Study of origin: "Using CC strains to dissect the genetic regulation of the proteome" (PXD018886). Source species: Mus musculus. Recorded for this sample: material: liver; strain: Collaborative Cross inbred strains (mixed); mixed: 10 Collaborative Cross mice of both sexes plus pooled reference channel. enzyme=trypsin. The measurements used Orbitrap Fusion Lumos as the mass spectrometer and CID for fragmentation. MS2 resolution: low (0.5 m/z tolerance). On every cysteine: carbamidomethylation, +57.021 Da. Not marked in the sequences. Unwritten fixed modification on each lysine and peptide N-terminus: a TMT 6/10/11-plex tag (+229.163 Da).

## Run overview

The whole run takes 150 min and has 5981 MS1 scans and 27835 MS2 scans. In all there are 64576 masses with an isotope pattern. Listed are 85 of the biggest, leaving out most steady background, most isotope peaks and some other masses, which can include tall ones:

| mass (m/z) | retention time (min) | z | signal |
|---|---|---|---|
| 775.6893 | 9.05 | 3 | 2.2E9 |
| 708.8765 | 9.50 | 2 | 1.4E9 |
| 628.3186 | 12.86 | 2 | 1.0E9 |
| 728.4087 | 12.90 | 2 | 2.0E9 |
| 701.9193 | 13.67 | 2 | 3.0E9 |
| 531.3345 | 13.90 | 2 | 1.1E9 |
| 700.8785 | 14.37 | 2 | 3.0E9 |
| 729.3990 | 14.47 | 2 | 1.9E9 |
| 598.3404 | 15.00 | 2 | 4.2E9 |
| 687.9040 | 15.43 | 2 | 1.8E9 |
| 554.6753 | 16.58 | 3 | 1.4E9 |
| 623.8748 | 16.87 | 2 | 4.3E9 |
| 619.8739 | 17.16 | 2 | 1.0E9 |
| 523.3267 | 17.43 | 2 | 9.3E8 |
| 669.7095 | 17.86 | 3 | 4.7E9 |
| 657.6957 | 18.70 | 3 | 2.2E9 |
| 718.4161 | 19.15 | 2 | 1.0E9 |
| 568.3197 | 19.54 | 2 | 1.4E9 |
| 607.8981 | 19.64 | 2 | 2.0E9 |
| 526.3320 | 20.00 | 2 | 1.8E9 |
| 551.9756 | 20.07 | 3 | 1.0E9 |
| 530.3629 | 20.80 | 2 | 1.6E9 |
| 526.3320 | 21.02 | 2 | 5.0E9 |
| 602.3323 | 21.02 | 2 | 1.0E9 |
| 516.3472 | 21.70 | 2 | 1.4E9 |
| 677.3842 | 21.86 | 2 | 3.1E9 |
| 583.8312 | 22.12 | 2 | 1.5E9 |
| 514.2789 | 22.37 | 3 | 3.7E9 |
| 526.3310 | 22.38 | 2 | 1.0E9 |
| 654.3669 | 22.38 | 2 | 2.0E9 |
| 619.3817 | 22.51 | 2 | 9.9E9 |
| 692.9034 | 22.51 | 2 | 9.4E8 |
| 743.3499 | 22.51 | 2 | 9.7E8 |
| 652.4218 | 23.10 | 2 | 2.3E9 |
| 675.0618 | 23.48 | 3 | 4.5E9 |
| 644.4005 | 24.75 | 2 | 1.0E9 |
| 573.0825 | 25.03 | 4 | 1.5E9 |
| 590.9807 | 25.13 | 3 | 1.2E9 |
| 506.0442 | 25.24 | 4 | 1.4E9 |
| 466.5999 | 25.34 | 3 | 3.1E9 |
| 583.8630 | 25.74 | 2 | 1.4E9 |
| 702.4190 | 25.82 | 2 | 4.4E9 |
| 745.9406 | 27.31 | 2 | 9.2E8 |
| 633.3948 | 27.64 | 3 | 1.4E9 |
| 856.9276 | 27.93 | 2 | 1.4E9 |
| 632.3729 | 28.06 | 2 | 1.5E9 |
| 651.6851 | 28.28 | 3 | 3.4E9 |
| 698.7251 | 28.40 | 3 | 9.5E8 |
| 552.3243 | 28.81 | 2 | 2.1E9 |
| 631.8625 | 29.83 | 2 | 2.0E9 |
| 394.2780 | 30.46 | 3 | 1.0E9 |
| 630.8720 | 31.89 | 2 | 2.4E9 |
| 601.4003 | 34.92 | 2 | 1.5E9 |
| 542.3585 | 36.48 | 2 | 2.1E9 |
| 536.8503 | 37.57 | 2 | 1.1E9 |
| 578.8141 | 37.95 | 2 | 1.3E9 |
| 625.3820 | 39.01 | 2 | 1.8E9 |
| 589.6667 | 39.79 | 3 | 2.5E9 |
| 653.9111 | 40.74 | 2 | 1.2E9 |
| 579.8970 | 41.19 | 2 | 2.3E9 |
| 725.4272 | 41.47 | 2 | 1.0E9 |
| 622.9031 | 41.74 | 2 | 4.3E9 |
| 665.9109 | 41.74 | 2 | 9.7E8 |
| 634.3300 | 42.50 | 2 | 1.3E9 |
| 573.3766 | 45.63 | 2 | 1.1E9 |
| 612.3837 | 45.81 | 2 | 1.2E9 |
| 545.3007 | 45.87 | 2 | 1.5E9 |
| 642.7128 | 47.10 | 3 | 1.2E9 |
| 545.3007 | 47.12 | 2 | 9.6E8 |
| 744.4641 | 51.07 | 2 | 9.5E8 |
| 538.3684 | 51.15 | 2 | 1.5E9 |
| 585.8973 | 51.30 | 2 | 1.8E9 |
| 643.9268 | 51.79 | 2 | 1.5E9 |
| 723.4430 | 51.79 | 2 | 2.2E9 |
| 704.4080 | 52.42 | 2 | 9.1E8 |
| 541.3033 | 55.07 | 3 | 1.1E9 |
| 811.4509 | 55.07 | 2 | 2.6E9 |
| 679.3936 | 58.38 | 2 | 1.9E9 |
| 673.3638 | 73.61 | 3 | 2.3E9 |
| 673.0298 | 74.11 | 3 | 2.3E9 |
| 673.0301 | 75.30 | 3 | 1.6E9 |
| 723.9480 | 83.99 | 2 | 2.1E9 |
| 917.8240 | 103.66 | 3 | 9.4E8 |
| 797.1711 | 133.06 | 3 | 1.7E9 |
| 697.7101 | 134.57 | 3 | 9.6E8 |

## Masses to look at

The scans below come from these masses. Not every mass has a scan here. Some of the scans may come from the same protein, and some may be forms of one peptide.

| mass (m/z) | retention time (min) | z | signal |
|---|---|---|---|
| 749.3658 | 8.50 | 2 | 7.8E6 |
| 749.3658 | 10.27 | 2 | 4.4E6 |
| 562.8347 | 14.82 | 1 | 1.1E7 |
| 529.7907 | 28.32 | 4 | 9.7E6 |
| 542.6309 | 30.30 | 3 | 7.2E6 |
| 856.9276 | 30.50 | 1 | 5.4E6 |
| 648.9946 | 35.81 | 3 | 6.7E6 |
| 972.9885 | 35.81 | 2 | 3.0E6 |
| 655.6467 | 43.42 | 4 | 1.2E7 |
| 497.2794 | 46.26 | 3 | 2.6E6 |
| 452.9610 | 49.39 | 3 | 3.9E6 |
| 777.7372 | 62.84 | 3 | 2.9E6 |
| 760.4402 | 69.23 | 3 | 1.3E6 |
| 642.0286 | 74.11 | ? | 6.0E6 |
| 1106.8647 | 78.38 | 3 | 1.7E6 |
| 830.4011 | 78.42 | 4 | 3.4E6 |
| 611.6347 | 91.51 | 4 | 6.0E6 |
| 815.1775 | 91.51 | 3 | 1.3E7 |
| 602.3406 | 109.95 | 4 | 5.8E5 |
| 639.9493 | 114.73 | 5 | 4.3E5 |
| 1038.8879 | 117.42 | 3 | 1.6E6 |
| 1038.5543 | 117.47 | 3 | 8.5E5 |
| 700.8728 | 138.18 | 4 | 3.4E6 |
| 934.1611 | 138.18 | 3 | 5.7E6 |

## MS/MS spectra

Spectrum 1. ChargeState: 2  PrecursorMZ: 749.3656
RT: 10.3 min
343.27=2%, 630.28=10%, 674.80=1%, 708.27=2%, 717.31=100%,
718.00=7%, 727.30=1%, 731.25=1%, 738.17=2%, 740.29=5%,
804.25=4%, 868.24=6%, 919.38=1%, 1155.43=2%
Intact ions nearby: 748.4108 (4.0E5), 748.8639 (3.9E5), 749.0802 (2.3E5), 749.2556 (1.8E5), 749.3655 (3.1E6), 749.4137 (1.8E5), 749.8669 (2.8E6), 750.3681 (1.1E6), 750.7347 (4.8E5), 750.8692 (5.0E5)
Proposed sequence: LATDMGTM[Oxidation]QER (75%) or LATDM[Oxidation]GTMQER (10%) or none of these (15%)
These differ only in where the modification sits.
Protein: ATP synthase F(1) complex catalytic subunit beta, mitochondrial (Atp5f1b, P56480)
Fragment ions (best match):
* 630.28 = b4
* 868.24 = y7
* 740.29 = precursor-H2O²⁺
* 343.27 = b1
* 1155.43 = y10
* 919.38 = b7

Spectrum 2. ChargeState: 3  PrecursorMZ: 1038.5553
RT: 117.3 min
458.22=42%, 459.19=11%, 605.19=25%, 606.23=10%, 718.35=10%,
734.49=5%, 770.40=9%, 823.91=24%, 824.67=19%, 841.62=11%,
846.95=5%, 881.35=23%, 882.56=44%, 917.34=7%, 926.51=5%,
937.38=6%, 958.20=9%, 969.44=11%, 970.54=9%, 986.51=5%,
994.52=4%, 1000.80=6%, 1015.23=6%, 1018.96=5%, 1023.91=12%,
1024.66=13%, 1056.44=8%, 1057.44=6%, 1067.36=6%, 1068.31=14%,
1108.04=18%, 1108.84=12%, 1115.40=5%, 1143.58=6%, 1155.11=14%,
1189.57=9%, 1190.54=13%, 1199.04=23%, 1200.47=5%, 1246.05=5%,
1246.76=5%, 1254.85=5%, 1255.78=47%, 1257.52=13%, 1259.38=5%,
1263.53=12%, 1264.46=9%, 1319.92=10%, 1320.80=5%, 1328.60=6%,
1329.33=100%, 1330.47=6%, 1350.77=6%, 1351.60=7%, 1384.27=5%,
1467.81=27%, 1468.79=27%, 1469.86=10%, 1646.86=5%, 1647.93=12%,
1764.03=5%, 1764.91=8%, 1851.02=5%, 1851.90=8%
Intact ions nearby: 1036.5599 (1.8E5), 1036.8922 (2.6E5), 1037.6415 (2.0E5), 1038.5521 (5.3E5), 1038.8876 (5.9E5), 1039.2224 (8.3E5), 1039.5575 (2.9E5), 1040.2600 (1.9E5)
Proposed sequence: GLQELAQSSGGPLPQASPVSVYLFPGER (99%)
Protein: Autophagy-related protein 2 homolog A (Atg2a, Q6P4T0)
Fragment ions:
* 882.56 = b16²⁺
* 458.22 = y4
* 1467.81 = b13
* 1468.79 = b13 iso1
* 605.19 = y5
* 823.91 = y15²⁺
* 1199.04 = b22²⁺
* 881.35 = y7
* 1108.04 = b21-H2O²⁺
* 1257.52 = b11
* 1023.91 = b19²⁺
* 1263.53 = y11
* 459.19 = y4 iso1
* 969.44 = b7
* 841.62 = b6
* 1319.92 = b24-H2O²⁺
* 606.23 = y5 iso1
* 718.35 = y6
* 770.40 = b5
* 1189.57 = b22-H2O²⁺
* 1264.46 = y11 iso1
* 1056.44 = b8
* 1143.58 = b9
* 1350.77 = y12
* 1328.60 = b24²⁺
* 1057.44 = b8 iso1
* 1246.05 = b23-H2O²⁺
* 1851.02 = b17
* 1200.47 = b10
* 1646.86 = y15
* 1764.03 = b16
* 846.95 = b15²⁺

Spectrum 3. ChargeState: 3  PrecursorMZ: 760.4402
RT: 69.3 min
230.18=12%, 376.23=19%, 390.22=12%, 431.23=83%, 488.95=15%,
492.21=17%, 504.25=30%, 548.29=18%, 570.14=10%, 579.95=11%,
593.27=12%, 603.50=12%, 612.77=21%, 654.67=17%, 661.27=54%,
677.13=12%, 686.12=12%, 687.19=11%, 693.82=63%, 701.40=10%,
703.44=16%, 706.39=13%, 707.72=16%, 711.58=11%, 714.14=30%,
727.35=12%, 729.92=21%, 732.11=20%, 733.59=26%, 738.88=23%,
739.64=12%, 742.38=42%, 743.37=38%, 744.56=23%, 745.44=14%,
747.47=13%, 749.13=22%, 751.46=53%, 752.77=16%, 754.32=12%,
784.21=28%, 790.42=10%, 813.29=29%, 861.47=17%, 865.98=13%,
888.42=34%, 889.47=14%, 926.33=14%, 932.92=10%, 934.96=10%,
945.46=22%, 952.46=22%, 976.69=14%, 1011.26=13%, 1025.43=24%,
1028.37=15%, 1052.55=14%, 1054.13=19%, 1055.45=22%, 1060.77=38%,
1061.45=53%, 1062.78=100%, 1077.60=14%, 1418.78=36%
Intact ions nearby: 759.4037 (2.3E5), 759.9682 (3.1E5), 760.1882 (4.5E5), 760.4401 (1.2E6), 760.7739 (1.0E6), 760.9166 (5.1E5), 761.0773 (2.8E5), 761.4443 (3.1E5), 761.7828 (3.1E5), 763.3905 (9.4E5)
Proposed sequence: CNPLVLEFTDAGKK (99%)
Protein: Envelope protein (A0A0A0U847)
Fragment ions:
* 431.23 = y4²⁺
* 1418.78 = b10
* 888.42 = y12²⁺
* 504.25 = b2
* 714.14 = b4
* 813.29 = b5
* 733.59 = y2
* 952.46 = b13²⁺
* 1055.45 = b7
* 945.46 = y13²⁺
* 612.77 = y7²⁺
* 376.23 = y1
* 861.47 = y4
* 488.95 = y5²⁺
* 1077.60 = y6
* 976.69 = y5
* 926.33 = b6
* 390.22 = b1
* 790.42 = y3

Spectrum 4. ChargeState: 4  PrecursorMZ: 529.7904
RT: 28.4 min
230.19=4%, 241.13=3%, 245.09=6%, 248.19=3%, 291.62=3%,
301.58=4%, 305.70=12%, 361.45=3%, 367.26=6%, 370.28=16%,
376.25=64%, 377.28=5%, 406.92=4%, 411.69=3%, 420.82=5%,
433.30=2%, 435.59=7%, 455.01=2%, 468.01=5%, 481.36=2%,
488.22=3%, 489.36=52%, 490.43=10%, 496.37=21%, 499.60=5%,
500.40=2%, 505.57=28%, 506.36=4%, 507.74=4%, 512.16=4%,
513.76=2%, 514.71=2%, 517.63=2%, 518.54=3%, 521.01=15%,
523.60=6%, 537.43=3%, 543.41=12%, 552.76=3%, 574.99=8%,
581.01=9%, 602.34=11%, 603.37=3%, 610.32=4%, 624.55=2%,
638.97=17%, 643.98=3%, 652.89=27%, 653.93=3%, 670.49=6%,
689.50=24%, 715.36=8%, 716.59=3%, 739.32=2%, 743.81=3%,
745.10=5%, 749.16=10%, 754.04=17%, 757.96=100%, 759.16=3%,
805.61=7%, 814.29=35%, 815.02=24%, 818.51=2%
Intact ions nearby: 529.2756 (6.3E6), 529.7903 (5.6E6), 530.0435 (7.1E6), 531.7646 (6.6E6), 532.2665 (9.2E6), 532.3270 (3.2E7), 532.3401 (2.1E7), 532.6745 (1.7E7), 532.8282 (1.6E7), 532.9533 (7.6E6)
Proposed sequence: HNEETGDNVGPLIIK, carrying a sodium ion in place of a proton (+21.982 Da) at an undetermined site (90%)
Protein: CDGSH iron-sulfur domain-containing protein 1 (Cisd1, Q91WS0)
Fragment ions:
* 757.96 = b12²⁺
* 376.25 = y1
* 489.36 = y2
* 814.29 = b13²⁺
* 652.89 = b10²⁺
* 689.50 = y11²⁺
* 754.04 = y12²⁺
* 638.97 = y10²⁺
* 370.28 = b4²⁺
* 305.70 = b3²⁺
* 602.34 = y3
* 490.43 = y2 iso1
* 574.99 = b8²⁺
* 715.36 = y4
* 367.26 = b1
* 377.28 = y1 iso1
* 603.37 = y3 iso1
* 739.32 = b4
* 481.36 = b2

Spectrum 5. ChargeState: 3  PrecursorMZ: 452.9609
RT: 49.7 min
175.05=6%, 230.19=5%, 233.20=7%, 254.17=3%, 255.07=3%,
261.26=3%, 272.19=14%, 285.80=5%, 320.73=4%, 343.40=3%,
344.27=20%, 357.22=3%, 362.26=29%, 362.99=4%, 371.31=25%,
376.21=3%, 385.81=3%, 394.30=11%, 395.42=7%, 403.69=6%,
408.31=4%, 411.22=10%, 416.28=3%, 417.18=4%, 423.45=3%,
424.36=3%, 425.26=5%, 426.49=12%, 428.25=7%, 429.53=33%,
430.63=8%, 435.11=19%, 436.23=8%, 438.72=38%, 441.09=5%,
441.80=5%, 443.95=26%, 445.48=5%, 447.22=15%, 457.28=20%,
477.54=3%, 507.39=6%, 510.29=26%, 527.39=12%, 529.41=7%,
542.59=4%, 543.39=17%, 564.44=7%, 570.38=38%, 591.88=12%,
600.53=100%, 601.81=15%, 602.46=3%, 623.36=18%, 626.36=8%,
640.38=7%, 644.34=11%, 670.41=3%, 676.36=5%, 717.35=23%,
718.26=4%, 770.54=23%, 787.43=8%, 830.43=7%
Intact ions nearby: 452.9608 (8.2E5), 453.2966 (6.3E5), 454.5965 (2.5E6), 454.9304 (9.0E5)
Proposed sequence: NIIFLVRPR (99%)
Protein: Vacuolar protein sorting-associated protein 33A (Vps33a, Q9D2N9)
Fragment ions:
* 570.38 = b3
* 510.29 = y4-NH3
* 717.35 = b4
* 457.28 = b2
* 344.27 = b1
* 623.36 = y5-NH3
* 543.39 = b7²⁺
* 447.22 = precursor-H2O³⁺
* 272.19 = y2
* 527.39 = y4
* 591.88 = b8²⁺
* 394.30 = y6²⁺
* 411.22 = y3-NH3
* 787.43 = y6
* 640.38 = y5
* 428.25 = y3
* 175.05 = y1
* 507.39 = y8²⁺
* 320.73 = y5²⁺
* 718.26 = b4 iso1
* 254.17 = y2-H2O

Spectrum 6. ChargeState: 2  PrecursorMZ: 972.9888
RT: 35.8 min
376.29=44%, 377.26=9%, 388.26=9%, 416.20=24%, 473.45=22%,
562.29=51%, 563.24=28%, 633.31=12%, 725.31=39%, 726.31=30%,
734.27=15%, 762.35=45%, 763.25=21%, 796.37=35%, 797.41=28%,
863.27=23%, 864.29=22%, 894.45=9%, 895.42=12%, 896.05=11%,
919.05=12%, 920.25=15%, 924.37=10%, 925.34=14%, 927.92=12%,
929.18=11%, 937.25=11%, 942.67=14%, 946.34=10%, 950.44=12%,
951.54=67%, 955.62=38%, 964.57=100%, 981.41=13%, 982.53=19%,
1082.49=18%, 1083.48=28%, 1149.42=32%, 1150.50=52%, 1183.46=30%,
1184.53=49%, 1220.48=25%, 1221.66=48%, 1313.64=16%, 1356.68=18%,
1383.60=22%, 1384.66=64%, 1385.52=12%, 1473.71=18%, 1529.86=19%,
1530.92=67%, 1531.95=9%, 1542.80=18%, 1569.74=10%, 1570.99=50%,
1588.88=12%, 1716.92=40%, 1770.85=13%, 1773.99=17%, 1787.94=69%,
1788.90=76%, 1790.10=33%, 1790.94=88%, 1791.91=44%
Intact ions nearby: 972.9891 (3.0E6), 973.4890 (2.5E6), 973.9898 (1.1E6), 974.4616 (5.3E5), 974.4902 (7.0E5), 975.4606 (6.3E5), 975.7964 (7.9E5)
Proposed sequence: WGCETTGQAYWK (99%)
Protein: Envelope protein (A0A0A0U847)
Fragment ions:
* 562.29 = y2
* 762.35 = b4
* 376.29 = y1
* 725.31 = y3
* 796.37 = y4
* 1149.42 = b8
* 1183.46 = y8
* 1220.48 = b9
* 416.20 = b1
* 863.27 = b5
* 473.45 = b2
* 1383.60 = b10
* 763.25 = b4 iso1
* 1529.86 = y11
* 1082.49 = y7
* 734.27 = a4
* 981.41 = y6
* 633.31 = b3
* 924.37 = y5
* 946.34 = b6-H2O
* 1569.74 = b11
* 388.26 = a1
* 377.26 = y1 iso1

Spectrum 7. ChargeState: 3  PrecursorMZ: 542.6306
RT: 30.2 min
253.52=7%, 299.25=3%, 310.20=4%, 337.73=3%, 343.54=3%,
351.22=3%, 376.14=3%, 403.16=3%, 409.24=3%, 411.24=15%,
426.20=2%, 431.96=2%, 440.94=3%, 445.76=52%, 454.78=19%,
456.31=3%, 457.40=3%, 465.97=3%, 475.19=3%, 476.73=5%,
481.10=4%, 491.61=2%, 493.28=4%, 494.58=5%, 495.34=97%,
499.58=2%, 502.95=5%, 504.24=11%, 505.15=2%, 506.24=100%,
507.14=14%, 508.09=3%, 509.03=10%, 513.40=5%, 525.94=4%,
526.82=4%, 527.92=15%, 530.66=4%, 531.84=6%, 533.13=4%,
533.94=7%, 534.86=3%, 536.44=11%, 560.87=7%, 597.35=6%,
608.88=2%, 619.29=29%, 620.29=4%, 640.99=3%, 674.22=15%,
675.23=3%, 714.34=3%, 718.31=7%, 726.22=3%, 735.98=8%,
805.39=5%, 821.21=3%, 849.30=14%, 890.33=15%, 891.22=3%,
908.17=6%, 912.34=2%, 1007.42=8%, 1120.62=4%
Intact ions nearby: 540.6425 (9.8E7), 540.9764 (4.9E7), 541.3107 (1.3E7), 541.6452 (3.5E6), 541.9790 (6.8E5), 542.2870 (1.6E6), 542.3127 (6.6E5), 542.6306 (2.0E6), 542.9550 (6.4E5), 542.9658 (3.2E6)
Proposed sequence: NMAQFSVLPPRH (99%)
Protein: S-methyl-5'-thioadenosine phosphorylase (Mtap, Q9CQ65)
Fragment ions:
* 506.24 = y4
* 495.34 = b7-H2O²⁺
* 445.76 = b6-H2O²⁺
* 619.29 = y5
* 454.78 = b6²⁺
* 674.22 = b4
* 890.33 = b6-H2O
* 411.24 = b5²⁺
* 507.14 = y4 iso1
* 536.44 = precursor-H2O³⁺
* 504.24 = b7²⁺
* 735.98 = b11²⁺
* 1007.42 = b7
* 718.31 = y6
* 805.39 = y7
* 476.73 = y8²⁺
* 620.29 = y5 iso1
* 1120.62 = b8
* 403.16 = y7²⁺
* 409.24 = y3
* 891.22 = b6-H2O iso1
* 475.19 = b2
* 675.23 = b4 iso1

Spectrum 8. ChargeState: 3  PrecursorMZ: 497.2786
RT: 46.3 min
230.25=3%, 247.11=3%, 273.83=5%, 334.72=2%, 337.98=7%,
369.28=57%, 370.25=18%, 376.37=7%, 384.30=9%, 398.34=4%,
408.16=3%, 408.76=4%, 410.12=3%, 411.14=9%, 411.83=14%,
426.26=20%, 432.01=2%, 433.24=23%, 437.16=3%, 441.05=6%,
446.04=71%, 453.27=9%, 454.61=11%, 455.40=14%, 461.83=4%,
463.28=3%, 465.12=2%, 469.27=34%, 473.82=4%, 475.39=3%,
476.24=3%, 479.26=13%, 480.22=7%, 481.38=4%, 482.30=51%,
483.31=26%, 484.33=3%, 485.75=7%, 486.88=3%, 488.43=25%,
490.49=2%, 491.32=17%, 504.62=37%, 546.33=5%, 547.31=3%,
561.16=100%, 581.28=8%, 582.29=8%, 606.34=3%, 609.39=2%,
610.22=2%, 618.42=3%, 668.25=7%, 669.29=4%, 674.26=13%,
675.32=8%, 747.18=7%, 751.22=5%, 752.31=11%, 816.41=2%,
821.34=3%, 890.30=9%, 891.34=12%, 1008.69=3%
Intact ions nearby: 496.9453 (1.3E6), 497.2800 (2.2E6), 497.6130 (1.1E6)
Proposed sequence: NMAQFSVLPPR with an M+1 precursor (99%)
Protein: S-methyl-5'-thioadenosine phosphorylase (Mtap, Q9CQ65)
Fragment ions:
* 561.16 = b8²⁺
* 446.04 = b6-H2O²⁺
* 369.28 = y3
* 482.30 = y4
* 504.62 = b7²⁺
* 370.25 = y3 iso1
* 491.32 = precursor-H2O³⁺
* 674.26 = b4
* 454.61 = b6²⁺
* 411.14 = b5²⁺
* 581.28 = y5
* 675.32 = b4 iso1
* 668.25 = y6
* 546.33 = b3
* 475.39 = b2
* 408.16 = y7²⁺
* 821.34 = b5
* 547.31 = b3 iso1
* 334.72 = y6²⁺
* 609.39 = b9²⁺

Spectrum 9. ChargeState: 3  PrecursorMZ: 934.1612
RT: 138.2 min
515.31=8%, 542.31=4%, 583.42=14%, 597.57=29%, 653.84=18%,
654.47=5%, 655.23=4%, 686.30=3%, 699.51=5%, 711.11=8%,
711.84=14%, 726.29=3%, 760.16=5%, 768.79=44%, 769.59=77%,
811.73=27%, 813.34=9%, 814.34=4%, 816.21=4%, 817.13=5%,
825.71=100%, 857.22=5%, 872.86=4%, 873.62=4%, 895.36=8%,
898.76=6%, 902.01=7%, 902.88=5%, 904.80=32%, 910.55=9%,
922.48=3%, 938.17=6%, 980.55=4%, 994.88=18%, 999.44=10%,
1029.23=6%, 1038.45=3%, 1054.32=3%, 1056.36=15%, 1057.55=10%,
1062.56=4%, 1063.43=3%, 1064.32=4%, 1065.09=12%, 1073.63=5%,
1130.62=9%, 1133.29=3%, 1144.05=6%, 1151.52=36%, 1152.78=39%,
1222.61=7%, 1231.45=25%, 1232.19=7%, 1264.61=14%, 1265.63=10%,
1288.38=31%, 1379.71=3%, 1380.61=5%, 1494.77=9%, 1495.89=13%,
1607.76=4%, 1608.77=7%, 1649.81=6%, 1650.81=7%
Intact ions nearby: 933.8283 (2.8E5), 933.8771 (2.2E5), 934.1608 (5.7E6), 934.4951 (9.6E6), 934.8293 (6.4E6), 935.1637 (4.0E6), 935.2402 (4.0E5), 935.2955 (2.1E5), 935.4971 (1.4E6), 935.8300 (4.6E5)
Proposed sequence: VADALASAAGHLDDLPGALSALSDLHA (99%)
Protein: Hemoglobin subunit alpha (Hba, P01942) (or a close relative)
Fragment ions:
* 825.71 = b15²⁺
* 768.79 = b14²⁺
* 1151.52 = y12
* 904.80 = b26³⁺
* 597.57 = b11²⁺
* 1231.45 = b24²⁺
* 994.88 = b19²⁺
* 653.84 = b12²⁺
* 1264.61 = y13
* 711.84 = b13²⁺
* 1265.63 = y13 iso1
* 999.44 = b9
* 1494.77 = y15
* 910.55 = b8-H2O
* 813.34 = y8
* 515.31 = b3
* 938.17 = b18²⁺
* 1144.05 = y24²⁺
* 1649.81 = b15
* 1073.63 = b21²⁺
* 872.86 = y17²⁺
* 542.31 = y5
* 814.34 = y8 iso1
* 1607.76 = y16
* 1379.71 = y14
* 726.29 = y7

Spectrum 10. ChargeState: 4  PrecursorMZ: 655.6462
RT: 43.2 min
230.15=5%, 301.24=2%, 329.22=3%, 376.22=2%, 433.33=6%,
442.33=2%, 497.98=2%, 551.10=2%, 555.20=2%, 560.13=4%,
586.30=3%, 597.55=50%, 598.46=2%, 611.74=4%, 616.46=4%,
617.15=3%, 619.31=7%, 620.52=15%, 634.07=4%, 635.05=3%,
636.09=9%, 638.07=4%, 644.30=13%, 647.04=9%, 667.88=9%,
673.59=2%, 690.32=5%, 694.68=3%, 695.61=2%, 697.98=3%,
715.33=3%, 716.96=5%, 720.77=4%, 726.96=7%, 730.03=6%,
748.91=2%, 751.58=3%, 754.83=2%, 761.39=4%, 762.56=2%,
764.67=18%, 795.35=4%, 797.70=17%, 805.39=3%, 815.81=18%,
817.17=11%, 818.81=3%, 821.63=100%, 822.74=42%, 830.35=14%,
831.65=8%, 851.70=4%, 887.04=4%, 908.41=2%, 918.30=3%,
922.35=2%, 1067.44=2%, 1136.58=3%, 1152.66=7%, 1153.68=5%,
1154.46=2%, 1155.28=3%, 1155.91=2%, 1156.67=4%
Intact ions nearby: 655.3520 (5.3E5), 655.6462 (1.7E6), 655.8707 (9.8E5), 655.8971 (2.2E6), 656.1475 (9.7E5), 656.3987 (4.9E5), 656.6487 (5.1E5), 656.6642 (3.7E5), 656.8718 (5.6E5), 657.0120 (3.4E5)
Proposed sequence: VLSGEDKSNIKAAWGK (99%)
Protein: Hemoglobin subunit alpha (Hba, P01942) (or a close relative)
Fragment ions:
* 597.55 = y10³⁺
* 764.67 = y15³⁺
* 620.52 = b11³⁺
* 830.35 = b6
* 644.30 = b12³⁺
* 636.09 = y11³⁺
* 667.88 = b13³⁺
* 619.31 = y3
* 433.33 = y2
* 716.96 = y9²⁺
* 690.32 = y4
* 761.39 = y5
* 751.58 = b10²⁺
* 329.22 = b1
* 715.33 = b5
* 586.30 = b4
* 442.33 = b2
* 762.56 = y5 iso1
* 376.22 = y1

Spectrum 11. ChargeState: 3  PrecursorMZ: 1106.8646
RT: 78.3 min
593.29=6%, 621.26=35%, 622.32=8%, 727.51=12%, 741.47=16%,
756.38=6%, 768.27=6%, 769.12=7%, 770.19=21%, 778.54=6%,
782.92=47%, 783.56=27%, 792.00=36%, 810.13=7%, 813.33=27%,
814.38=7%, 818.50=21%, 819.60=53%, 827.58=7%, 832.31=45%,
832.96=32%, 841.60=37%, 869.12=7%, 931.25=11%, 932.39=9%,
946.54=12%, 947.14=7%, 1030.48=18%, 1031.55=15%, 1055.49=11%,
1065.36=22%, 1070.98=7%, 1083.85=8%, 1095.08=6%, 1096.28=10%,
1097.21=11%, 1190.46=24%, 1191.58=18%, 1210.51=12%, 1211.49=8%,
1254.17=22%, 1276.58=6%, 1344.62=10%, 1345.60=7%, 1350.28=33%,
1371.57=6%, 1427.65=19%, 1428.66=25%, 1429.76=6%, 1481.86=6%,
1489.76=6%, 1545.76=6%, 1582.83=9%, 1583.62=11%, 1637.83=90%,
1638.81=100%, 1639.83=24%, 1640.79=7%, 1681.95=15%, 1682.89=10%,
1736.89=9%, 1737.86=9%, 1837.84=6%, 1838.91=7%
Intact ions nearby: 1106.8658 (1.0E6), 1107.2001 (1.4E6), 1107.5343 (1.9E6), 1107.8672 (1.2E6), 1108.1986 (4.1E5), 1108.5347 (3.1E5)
Proposed sequence: LYDFYVCPGHTVPIGCGGPGEGYCGK (99%)
Protein: Envelope protein (A0A0A0U847)
Fragment ions:
* 1638.81 = y14 iso1
* 1637.83 = y14
* 819.60 = y14²⁺
* 841.60 = b12²⁺
* 792.00 = b11²⁺
* 621.26 = b3
* 813.33 = y5
* 1190.46 = b7
* 1065.36 = y19²⁺
* 1427.65 = y12
* 1030.48 = b6
* 1191.58 = b7 iso1
* 741.47 = b10²⁺
* 1031.55 = b6 iso1
* 1681.95 = b12
* 1210.51 = y10
* 946.54 = b14²⁺
* 931.25 = b5
* 1055.49 = b16²⁺
* 1096.28 = y8
* 1682.89 = b12 iso1
* 1344.62 = b9
* 1737.86 = y15 iso1
* 1582.83 = b11
* 1736.89 = y15
* 1211.49 = y10 iso1
* 622.32 = b3 iso1
* 1083.85 = b17²⁺
* 869.12 = y15²⁺
* 1345.60 = b9 iso1
* 814.38 = y5 iso1
* 1838.91 = y16 iso1
* 768.27 = b4
* 1481.86 = b10
* 756.38 = y4
* 1837.84 = y16
* 1276.58 = y22²⁺

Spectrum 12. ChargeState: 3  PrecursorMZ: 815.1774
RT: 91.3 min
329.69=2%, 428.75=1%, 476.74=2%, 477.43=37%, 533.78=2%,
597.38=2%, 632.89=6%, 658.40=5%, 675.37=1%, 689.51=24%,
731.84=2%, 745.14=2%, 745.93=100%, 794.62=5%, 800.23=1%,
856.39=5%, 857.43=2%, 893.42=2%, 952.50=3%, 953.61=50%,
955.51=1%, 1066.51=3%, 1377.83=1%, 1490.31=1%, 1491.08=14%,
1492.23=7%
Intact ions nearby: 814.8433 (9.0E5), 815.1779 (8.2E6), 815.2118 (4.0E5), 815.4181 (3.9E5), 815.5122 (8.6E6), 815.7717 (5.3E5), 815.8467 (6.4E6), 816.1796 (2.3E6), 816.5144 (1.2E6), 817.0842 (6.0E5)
Proposed sequence: RPLLVLGSQALLPPTPANK (90%)
Protein: 2-hydroxyacyl-CoA lyase 2 (Ilvbl, Q8BU33)
Fragment ions:
* 745.93 = b12²⁺
* 953.61 = y7
* 477.43 = y7²⁺
* 689.51 = b11²⁺
* 1491.08 = b12
* 1492.23 = b12 iso1
* 632.89 = b10²⁺
* 794.62 = b13²⁺
* 658.40 = y4
* 856.39 = y6
* 1066.51 = y8
* 893.42 = b15²⁺
* 857.43 = y6 iso1
* 1377.83 = b11

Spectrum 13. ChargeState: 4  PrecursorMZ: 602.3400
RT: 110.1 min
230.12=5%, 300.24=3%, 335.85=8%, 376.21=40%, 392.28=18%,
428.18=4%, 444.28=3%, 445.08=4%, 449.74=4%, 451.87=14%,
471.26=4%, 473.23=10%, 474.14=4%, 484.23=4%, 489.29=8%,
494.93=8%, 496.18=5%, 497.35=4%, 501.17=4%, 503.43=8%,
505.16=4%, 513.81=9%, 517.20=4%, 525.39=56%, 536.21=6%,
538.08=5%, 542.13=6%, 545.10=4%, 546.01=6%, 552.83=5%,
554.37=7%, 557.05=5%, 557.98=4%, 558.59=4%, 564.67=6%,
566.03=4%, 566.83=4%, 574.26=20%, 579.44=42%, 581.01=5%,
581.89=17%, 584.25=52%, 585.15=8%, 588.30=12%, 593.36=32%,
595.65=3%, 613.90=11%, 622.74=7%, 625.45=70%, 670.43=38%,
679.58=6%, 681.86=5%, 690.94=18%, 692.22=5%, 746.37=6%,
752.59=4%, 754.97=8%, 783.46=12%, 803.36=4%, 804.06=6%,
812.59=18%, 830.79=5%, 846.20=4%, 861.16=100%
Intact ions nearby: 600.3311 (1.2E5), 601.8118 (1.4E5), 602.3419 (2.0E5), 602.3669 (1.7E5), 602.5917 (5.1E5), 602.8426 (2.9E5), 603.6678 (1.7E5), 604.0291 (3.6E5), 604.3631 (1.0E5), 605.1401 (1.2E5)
Proposed sequence: GALQAIDQMSLFRPLCK (99%)
Protein: 2-hydroxyacyl-CoA lyase 2 (Ilvbl, Q8BU33)
Fragment ions:
* 625.45 = y8²⁺
* 525.39 = y6²⁺
* 579.44 = b9²⁺
* 376.21 = y1
* 670.43 = b5
* 690.94 = y9²⁺
* 812.59 = y11²⁺
* 392.28 = b6²⁺
* 581.89 = y7²⁺
* 451.87 = y5²⁺
* 783.46 = b6
* 613.90 = b10-H2O²⁺
* 513.81 = b8²⁺
* 335.85 = b5²⁺
* 754.97 = y10²⁺
* 536.21 = y2
* 471.26 = b3

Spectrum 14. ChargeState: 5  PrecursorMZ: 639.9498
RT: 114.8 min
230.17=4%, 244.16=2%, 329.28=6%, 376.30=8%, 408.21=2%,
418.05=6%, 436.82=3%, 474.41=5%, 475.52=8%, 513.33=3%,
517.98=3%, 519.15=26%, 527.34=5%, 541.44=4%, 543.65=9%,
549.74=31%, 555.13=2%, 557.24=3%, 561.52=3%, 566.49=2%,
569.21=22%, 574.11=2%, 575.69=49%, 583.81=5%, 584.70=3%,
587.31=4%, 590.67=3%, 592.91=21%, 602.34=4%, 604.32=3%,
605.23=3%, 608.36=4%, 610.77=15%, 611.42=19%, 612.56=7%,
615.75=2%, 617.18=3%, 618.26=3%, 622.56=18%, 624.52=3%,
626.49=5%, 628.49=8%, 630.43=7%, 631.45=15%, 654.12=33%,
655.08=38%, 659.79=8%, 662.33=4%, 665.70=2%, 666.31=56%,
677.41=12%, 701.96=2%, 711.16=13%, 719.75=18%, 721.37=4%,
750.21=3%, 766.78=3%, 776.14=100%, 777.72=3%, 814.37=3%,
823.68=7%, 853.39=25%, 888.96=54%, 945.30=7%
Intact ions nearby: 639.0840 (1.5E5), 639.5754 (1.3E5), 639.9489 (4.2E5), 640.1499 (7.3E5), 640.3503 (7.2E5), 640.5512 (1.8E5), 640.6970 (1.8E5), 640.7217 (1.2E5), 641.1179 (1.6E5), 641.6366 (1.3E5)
Proposed sequence: ADALASAAGHLDDLPGALSALSDLHAHK (99%)
Protein: Hemoglobin subunit alpha (Hba, P01942) (or a close relative)
Fragment ions:
* 776.14 = b14²⁺
* 888.96 = b17²⁺
* 575.69 = y8²⁺
* 549.74 = y14³⁺
* 519.15 = y7²⁺
* 853.39 = b16²⁺
* 719.75 = b13²⁺
* 610.77 = y9²⁺
* 711.16 = y11²⁺
* 376.30 = y1
* 823.68 = y14²⁺
* 721.37 = y4
* 513.33 = y2

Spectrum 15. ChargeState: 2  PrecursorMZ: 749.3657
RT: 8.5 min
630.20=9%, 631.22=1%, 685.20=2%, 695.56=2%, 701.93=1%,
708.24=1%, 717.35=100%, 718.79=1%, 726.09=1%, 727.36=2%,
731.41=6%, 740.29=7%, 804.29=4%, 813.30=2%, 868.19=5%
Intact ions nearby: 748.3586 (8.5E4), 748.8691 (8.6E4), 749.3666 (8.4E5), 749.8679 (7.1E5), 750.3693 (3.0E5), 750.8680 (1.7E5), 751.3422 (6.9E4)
Proposed sequence: LATDMGTM[Oxidation]QER (20%) or LATDM[Oxidation]GTMQER (15%) or none of these (65%)
These differ only in where the modification sits.
Protein: ATP synthase F(1) complex catalytic subunit beta, mitochondrial (Atp5f1b, P56480), if the peptide is right
Fragment ions (best match):
* 630.20 = b4
* 740.29 = precursor-H2O²⁺
* 868.19 = y7
* 631.22 = b4 iso1

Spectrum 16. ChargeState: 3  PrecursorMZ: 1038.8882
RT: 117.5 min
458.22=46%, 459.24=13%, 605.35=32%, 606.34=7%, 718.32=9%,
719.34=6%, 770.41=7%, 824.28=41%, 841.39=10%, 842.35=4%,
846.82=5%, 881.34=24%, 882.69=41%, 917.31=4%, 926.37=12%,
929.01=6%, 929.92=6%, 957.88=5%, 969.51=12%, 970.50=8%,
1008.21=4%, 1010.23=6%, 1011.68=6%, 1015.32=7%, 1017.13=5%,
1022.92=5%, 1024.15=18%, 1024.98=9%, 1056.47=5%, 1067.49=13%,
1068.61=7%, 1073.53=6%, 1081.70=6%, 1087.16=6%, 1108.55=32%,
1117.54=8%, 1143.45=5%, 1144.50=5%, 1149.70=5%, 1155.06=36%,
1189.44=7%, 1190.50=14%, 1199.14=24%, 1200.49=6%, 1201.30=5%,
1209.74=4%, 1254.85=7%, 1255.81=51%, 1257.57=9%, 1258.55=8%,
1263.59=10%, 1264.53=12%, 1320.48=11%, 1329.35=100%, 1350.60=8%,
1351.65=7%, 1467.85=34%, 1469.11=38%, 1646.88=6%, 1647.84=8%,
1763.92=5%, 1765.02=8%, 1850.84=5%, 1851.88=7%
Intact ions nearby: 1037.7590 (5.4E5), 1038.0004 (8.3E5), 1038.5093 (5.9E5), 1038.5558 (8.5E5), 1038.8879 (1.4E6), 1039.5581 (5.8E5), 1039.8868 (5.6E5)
Proposed sequence: GLQELAQSSGGPLPQASPVSVYLFPGER with an M+1 precursor (55%) or GLQELAQSSGGPLPQ[Deamidated]ASPVSVYLFPGER (45%)
A deamidated peptide is hard to tell from a heavier isotope of the unmodified one.
Protein: Autophagy-related protein 2 homolog A (Atg2a, Q6P4T0)
Fragment ions (best match):
* 458.22 = y4
* 882.69 = b16²⁺
* 824.28 = y15²⁺
* 1467.85 = b13
* 605.35 = y5
* 1108.55 = b21-H2O²⁺
* 881.34 = y7
* 1024.15 = b19²⁺
* 1067.49 = y9
* 459.24 = y4 iso1
* 969.51 = b7
* 926.37 = b17²⁺
* 1263.59 = y11
* 841.39 = b6
* 718.32 = y6
* 1257.57 = b11
* 970.50 = b7 iso1
* 1117.54 = b21²⁺
* 1258.55 = b11 iso1
* 1350.60 = y12
* 1351.65 = y12 iso1
* 770.41 = b5
* 606.34 = y5 iso1
* 1068.61 = y9 iso1
* 929.01 = y17²⁺
* 1646.88 = y15
* 1073.53 = y21²⁺
* 1200.49 = b10
* 846.82 = b15²⁺
* 1763.92 = b16
* 1143.45 = b9
* 1056.47 = b8
* 1850.84 = b17
* 1144.50 = b9 iso1
* 1201.30 = b10 iso1
* 842.35 = b6 iso1

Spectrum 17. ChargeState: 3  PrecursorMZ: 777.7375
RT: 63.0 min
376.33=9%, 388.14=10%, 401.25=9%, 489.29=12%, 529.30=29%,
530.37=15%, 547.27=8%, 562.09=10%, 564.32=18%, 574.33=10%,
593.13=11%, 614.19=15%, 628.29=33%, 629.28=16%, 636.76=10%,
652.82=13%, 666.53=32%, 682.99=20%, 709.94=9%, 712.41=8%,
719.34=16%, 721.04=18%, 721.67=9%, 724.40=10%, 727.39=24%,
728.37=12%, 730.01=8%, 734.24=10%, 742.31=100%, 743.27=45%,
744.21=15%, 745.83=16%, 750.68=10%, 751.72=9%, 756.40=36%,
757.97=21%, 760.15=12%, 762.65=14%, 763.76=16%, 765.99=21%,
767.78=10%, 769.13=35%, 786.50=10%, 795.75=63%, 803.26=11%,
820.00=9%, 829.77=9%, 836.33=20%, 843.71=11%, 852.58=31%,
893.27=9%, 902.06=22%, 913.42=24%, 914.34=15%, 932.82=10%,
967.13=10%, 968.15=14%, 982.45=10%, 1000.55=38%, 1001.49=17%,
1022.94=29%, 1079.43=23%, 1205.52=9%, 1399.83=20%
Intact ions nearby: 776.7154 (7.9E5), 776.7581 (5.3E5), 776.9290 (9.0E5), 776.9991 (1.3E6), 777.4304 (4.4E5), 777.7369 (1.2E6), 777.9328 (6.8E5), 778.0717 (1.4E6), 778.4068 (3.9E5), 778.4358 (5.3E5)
Proposed sequence: GTPEQPQCGFSN[Deamidated]AVVQILR (95%)
Protein: Glutaredoxin-related protein 5, mitochondrial (Glrx5, Q80Y14)
Fragment ions:
* 742.31 = b5
* 795.75 = y14²⁺
* 743.27 = b5 iso1
* 1000.55 = y9
* 628.29 = y5
* 666.53 = b10²⁺
* 852.58 = b14²⁺
* 529.30 = y4
* 1022.94 = y18²⁺ or b17²⁺
* 727.39 = y6
* 913.42 = y8
* 1079.43 = b18²⁺
* 902.06 = b15²⁺
* 682.99 = y12²⁺
* 1001.49 = y9 iso1
* 629.28 = y5 iso1
* 614.19 = b4
* 914.34 = y8 iso1
* 728.37 = y6 iso1
* 803.26 = b13²⁺
* 388.14 = b2
* 574.33 = y10²⁺
* 767.78 = b12²⁺
* 709.94 = b11²⁺
* 401.25 = y3

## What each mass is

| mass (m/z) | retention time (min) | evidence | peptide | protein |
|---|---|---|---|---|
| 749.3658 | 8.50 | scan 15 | LATDMGTM[Oxidation]QER (only a guess) | Atp5f1b, if the peptide is right |
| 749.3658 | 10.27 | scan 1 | LATDMGTM[Oxidation]QER (site uncertain) | Atp5f1b |
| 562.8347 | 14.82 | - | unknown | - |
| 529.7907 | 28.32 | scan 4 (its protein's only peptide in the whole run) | HNEETGDNVGPLIIK plus a sodium ion in place of a proton (+21.982 Da), site not determined | Cisd1 (rests on one peptide) |
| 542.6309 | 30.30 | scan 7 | NMAQFSVLPPRH | Mtap |
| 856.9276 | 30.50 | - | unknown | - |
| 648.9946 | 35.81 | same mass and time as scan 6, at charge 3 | WGCETTGQAYWK | Envelope protein (A0A0A0U847) |
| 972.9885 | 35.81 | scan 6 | WGCETTGQAYWK | Envelope protein (A0A0A0U847) |
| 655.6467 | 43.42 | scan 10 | VLSGEDKSNIKAAWGK | Hba (or a close relative) |
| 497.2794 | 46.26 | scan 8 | NMAQFSVLPPR with an M+1 precursor | Mtap |
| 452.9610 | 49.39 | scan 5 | NIIFLVRPR | Vps33a |
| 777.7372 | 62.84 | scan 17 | GTPEQPQCGFSN[Deamidated]AVVQILR | Glrx5 |
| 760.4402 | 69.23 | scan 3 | CNPLVLEFTDAGKK | Envelope protein (A0A0A0U847) |
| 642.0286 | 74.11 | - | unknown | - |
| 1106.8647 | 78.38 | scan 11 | LYDFYVCPGHTVPIGCGGPGEGYCGK | Envelope protein (A0A0A0U847) |
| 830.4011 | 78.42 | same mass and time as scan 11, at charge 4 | LYDFYVCPGHTVPIGCGGPGEGYCGK | Envelope protein (A0A0A0U847) |
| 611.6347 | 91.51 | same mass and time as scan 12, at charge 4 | RPLLVLGSQALLPPTPANK | Ilvbl |
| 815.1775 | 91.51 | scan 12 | RPLLVLGSQALLPPTPANK | Ilvbl |
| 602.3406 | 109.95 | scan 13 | GALQAIDQMSLFRPLCK | Ilvbl |
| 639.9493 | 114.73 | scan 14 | ADALASAAGHLDDLPGALSALSDLHAHK | Hba (or a close relative) |
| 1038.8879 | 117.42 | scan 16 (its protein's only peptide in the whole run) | GLQELAQSSGGPLPQASPVSVYLFPGER with an M+1 precursor (uncertain) | Atg2a (rests on one peptide) |
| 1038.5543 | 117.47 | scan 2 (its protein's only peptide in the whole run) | GLQELAQSSGGPLPQASPVSVYLFPGER | Atg2a (rests on one peptide) |
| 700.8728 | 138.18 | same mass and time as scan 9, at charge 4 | VADALASAAGHLDDLPGALSALSDLHA | Hba (or a close relative) |
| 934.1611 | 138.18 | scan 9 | VADALASAAGHLDDLPGALSALSDLHA | Hba (or a close relative) |

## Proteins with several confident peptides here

- Scans 3, 6 and 11: 3 peptides of Envelope protein (A0A0A0U847). These scans cover residues 104-141 and 181-194 of its 641 residues.
- Scans 7 and 8: 2 peptides of S-methyl-5'-thioadenosine phosphorylase (Mtap, Q9CQ65). These scans cover residues 272-283 of its 283 residues.
- Scans 9, 10 and 14: 3 peptides of Hemoglobin subunit alpha (Hba, P01942). These scans cover residues 2-17 and 63-91 of its 142 residues.
- Scans 12 and 13: 2 peptides of 2-hydroxyacyl-CoA lyase 2 (Ilvbl, Q8BU33). These scans cover residues 158-174 and 285-303 of its 632 residues.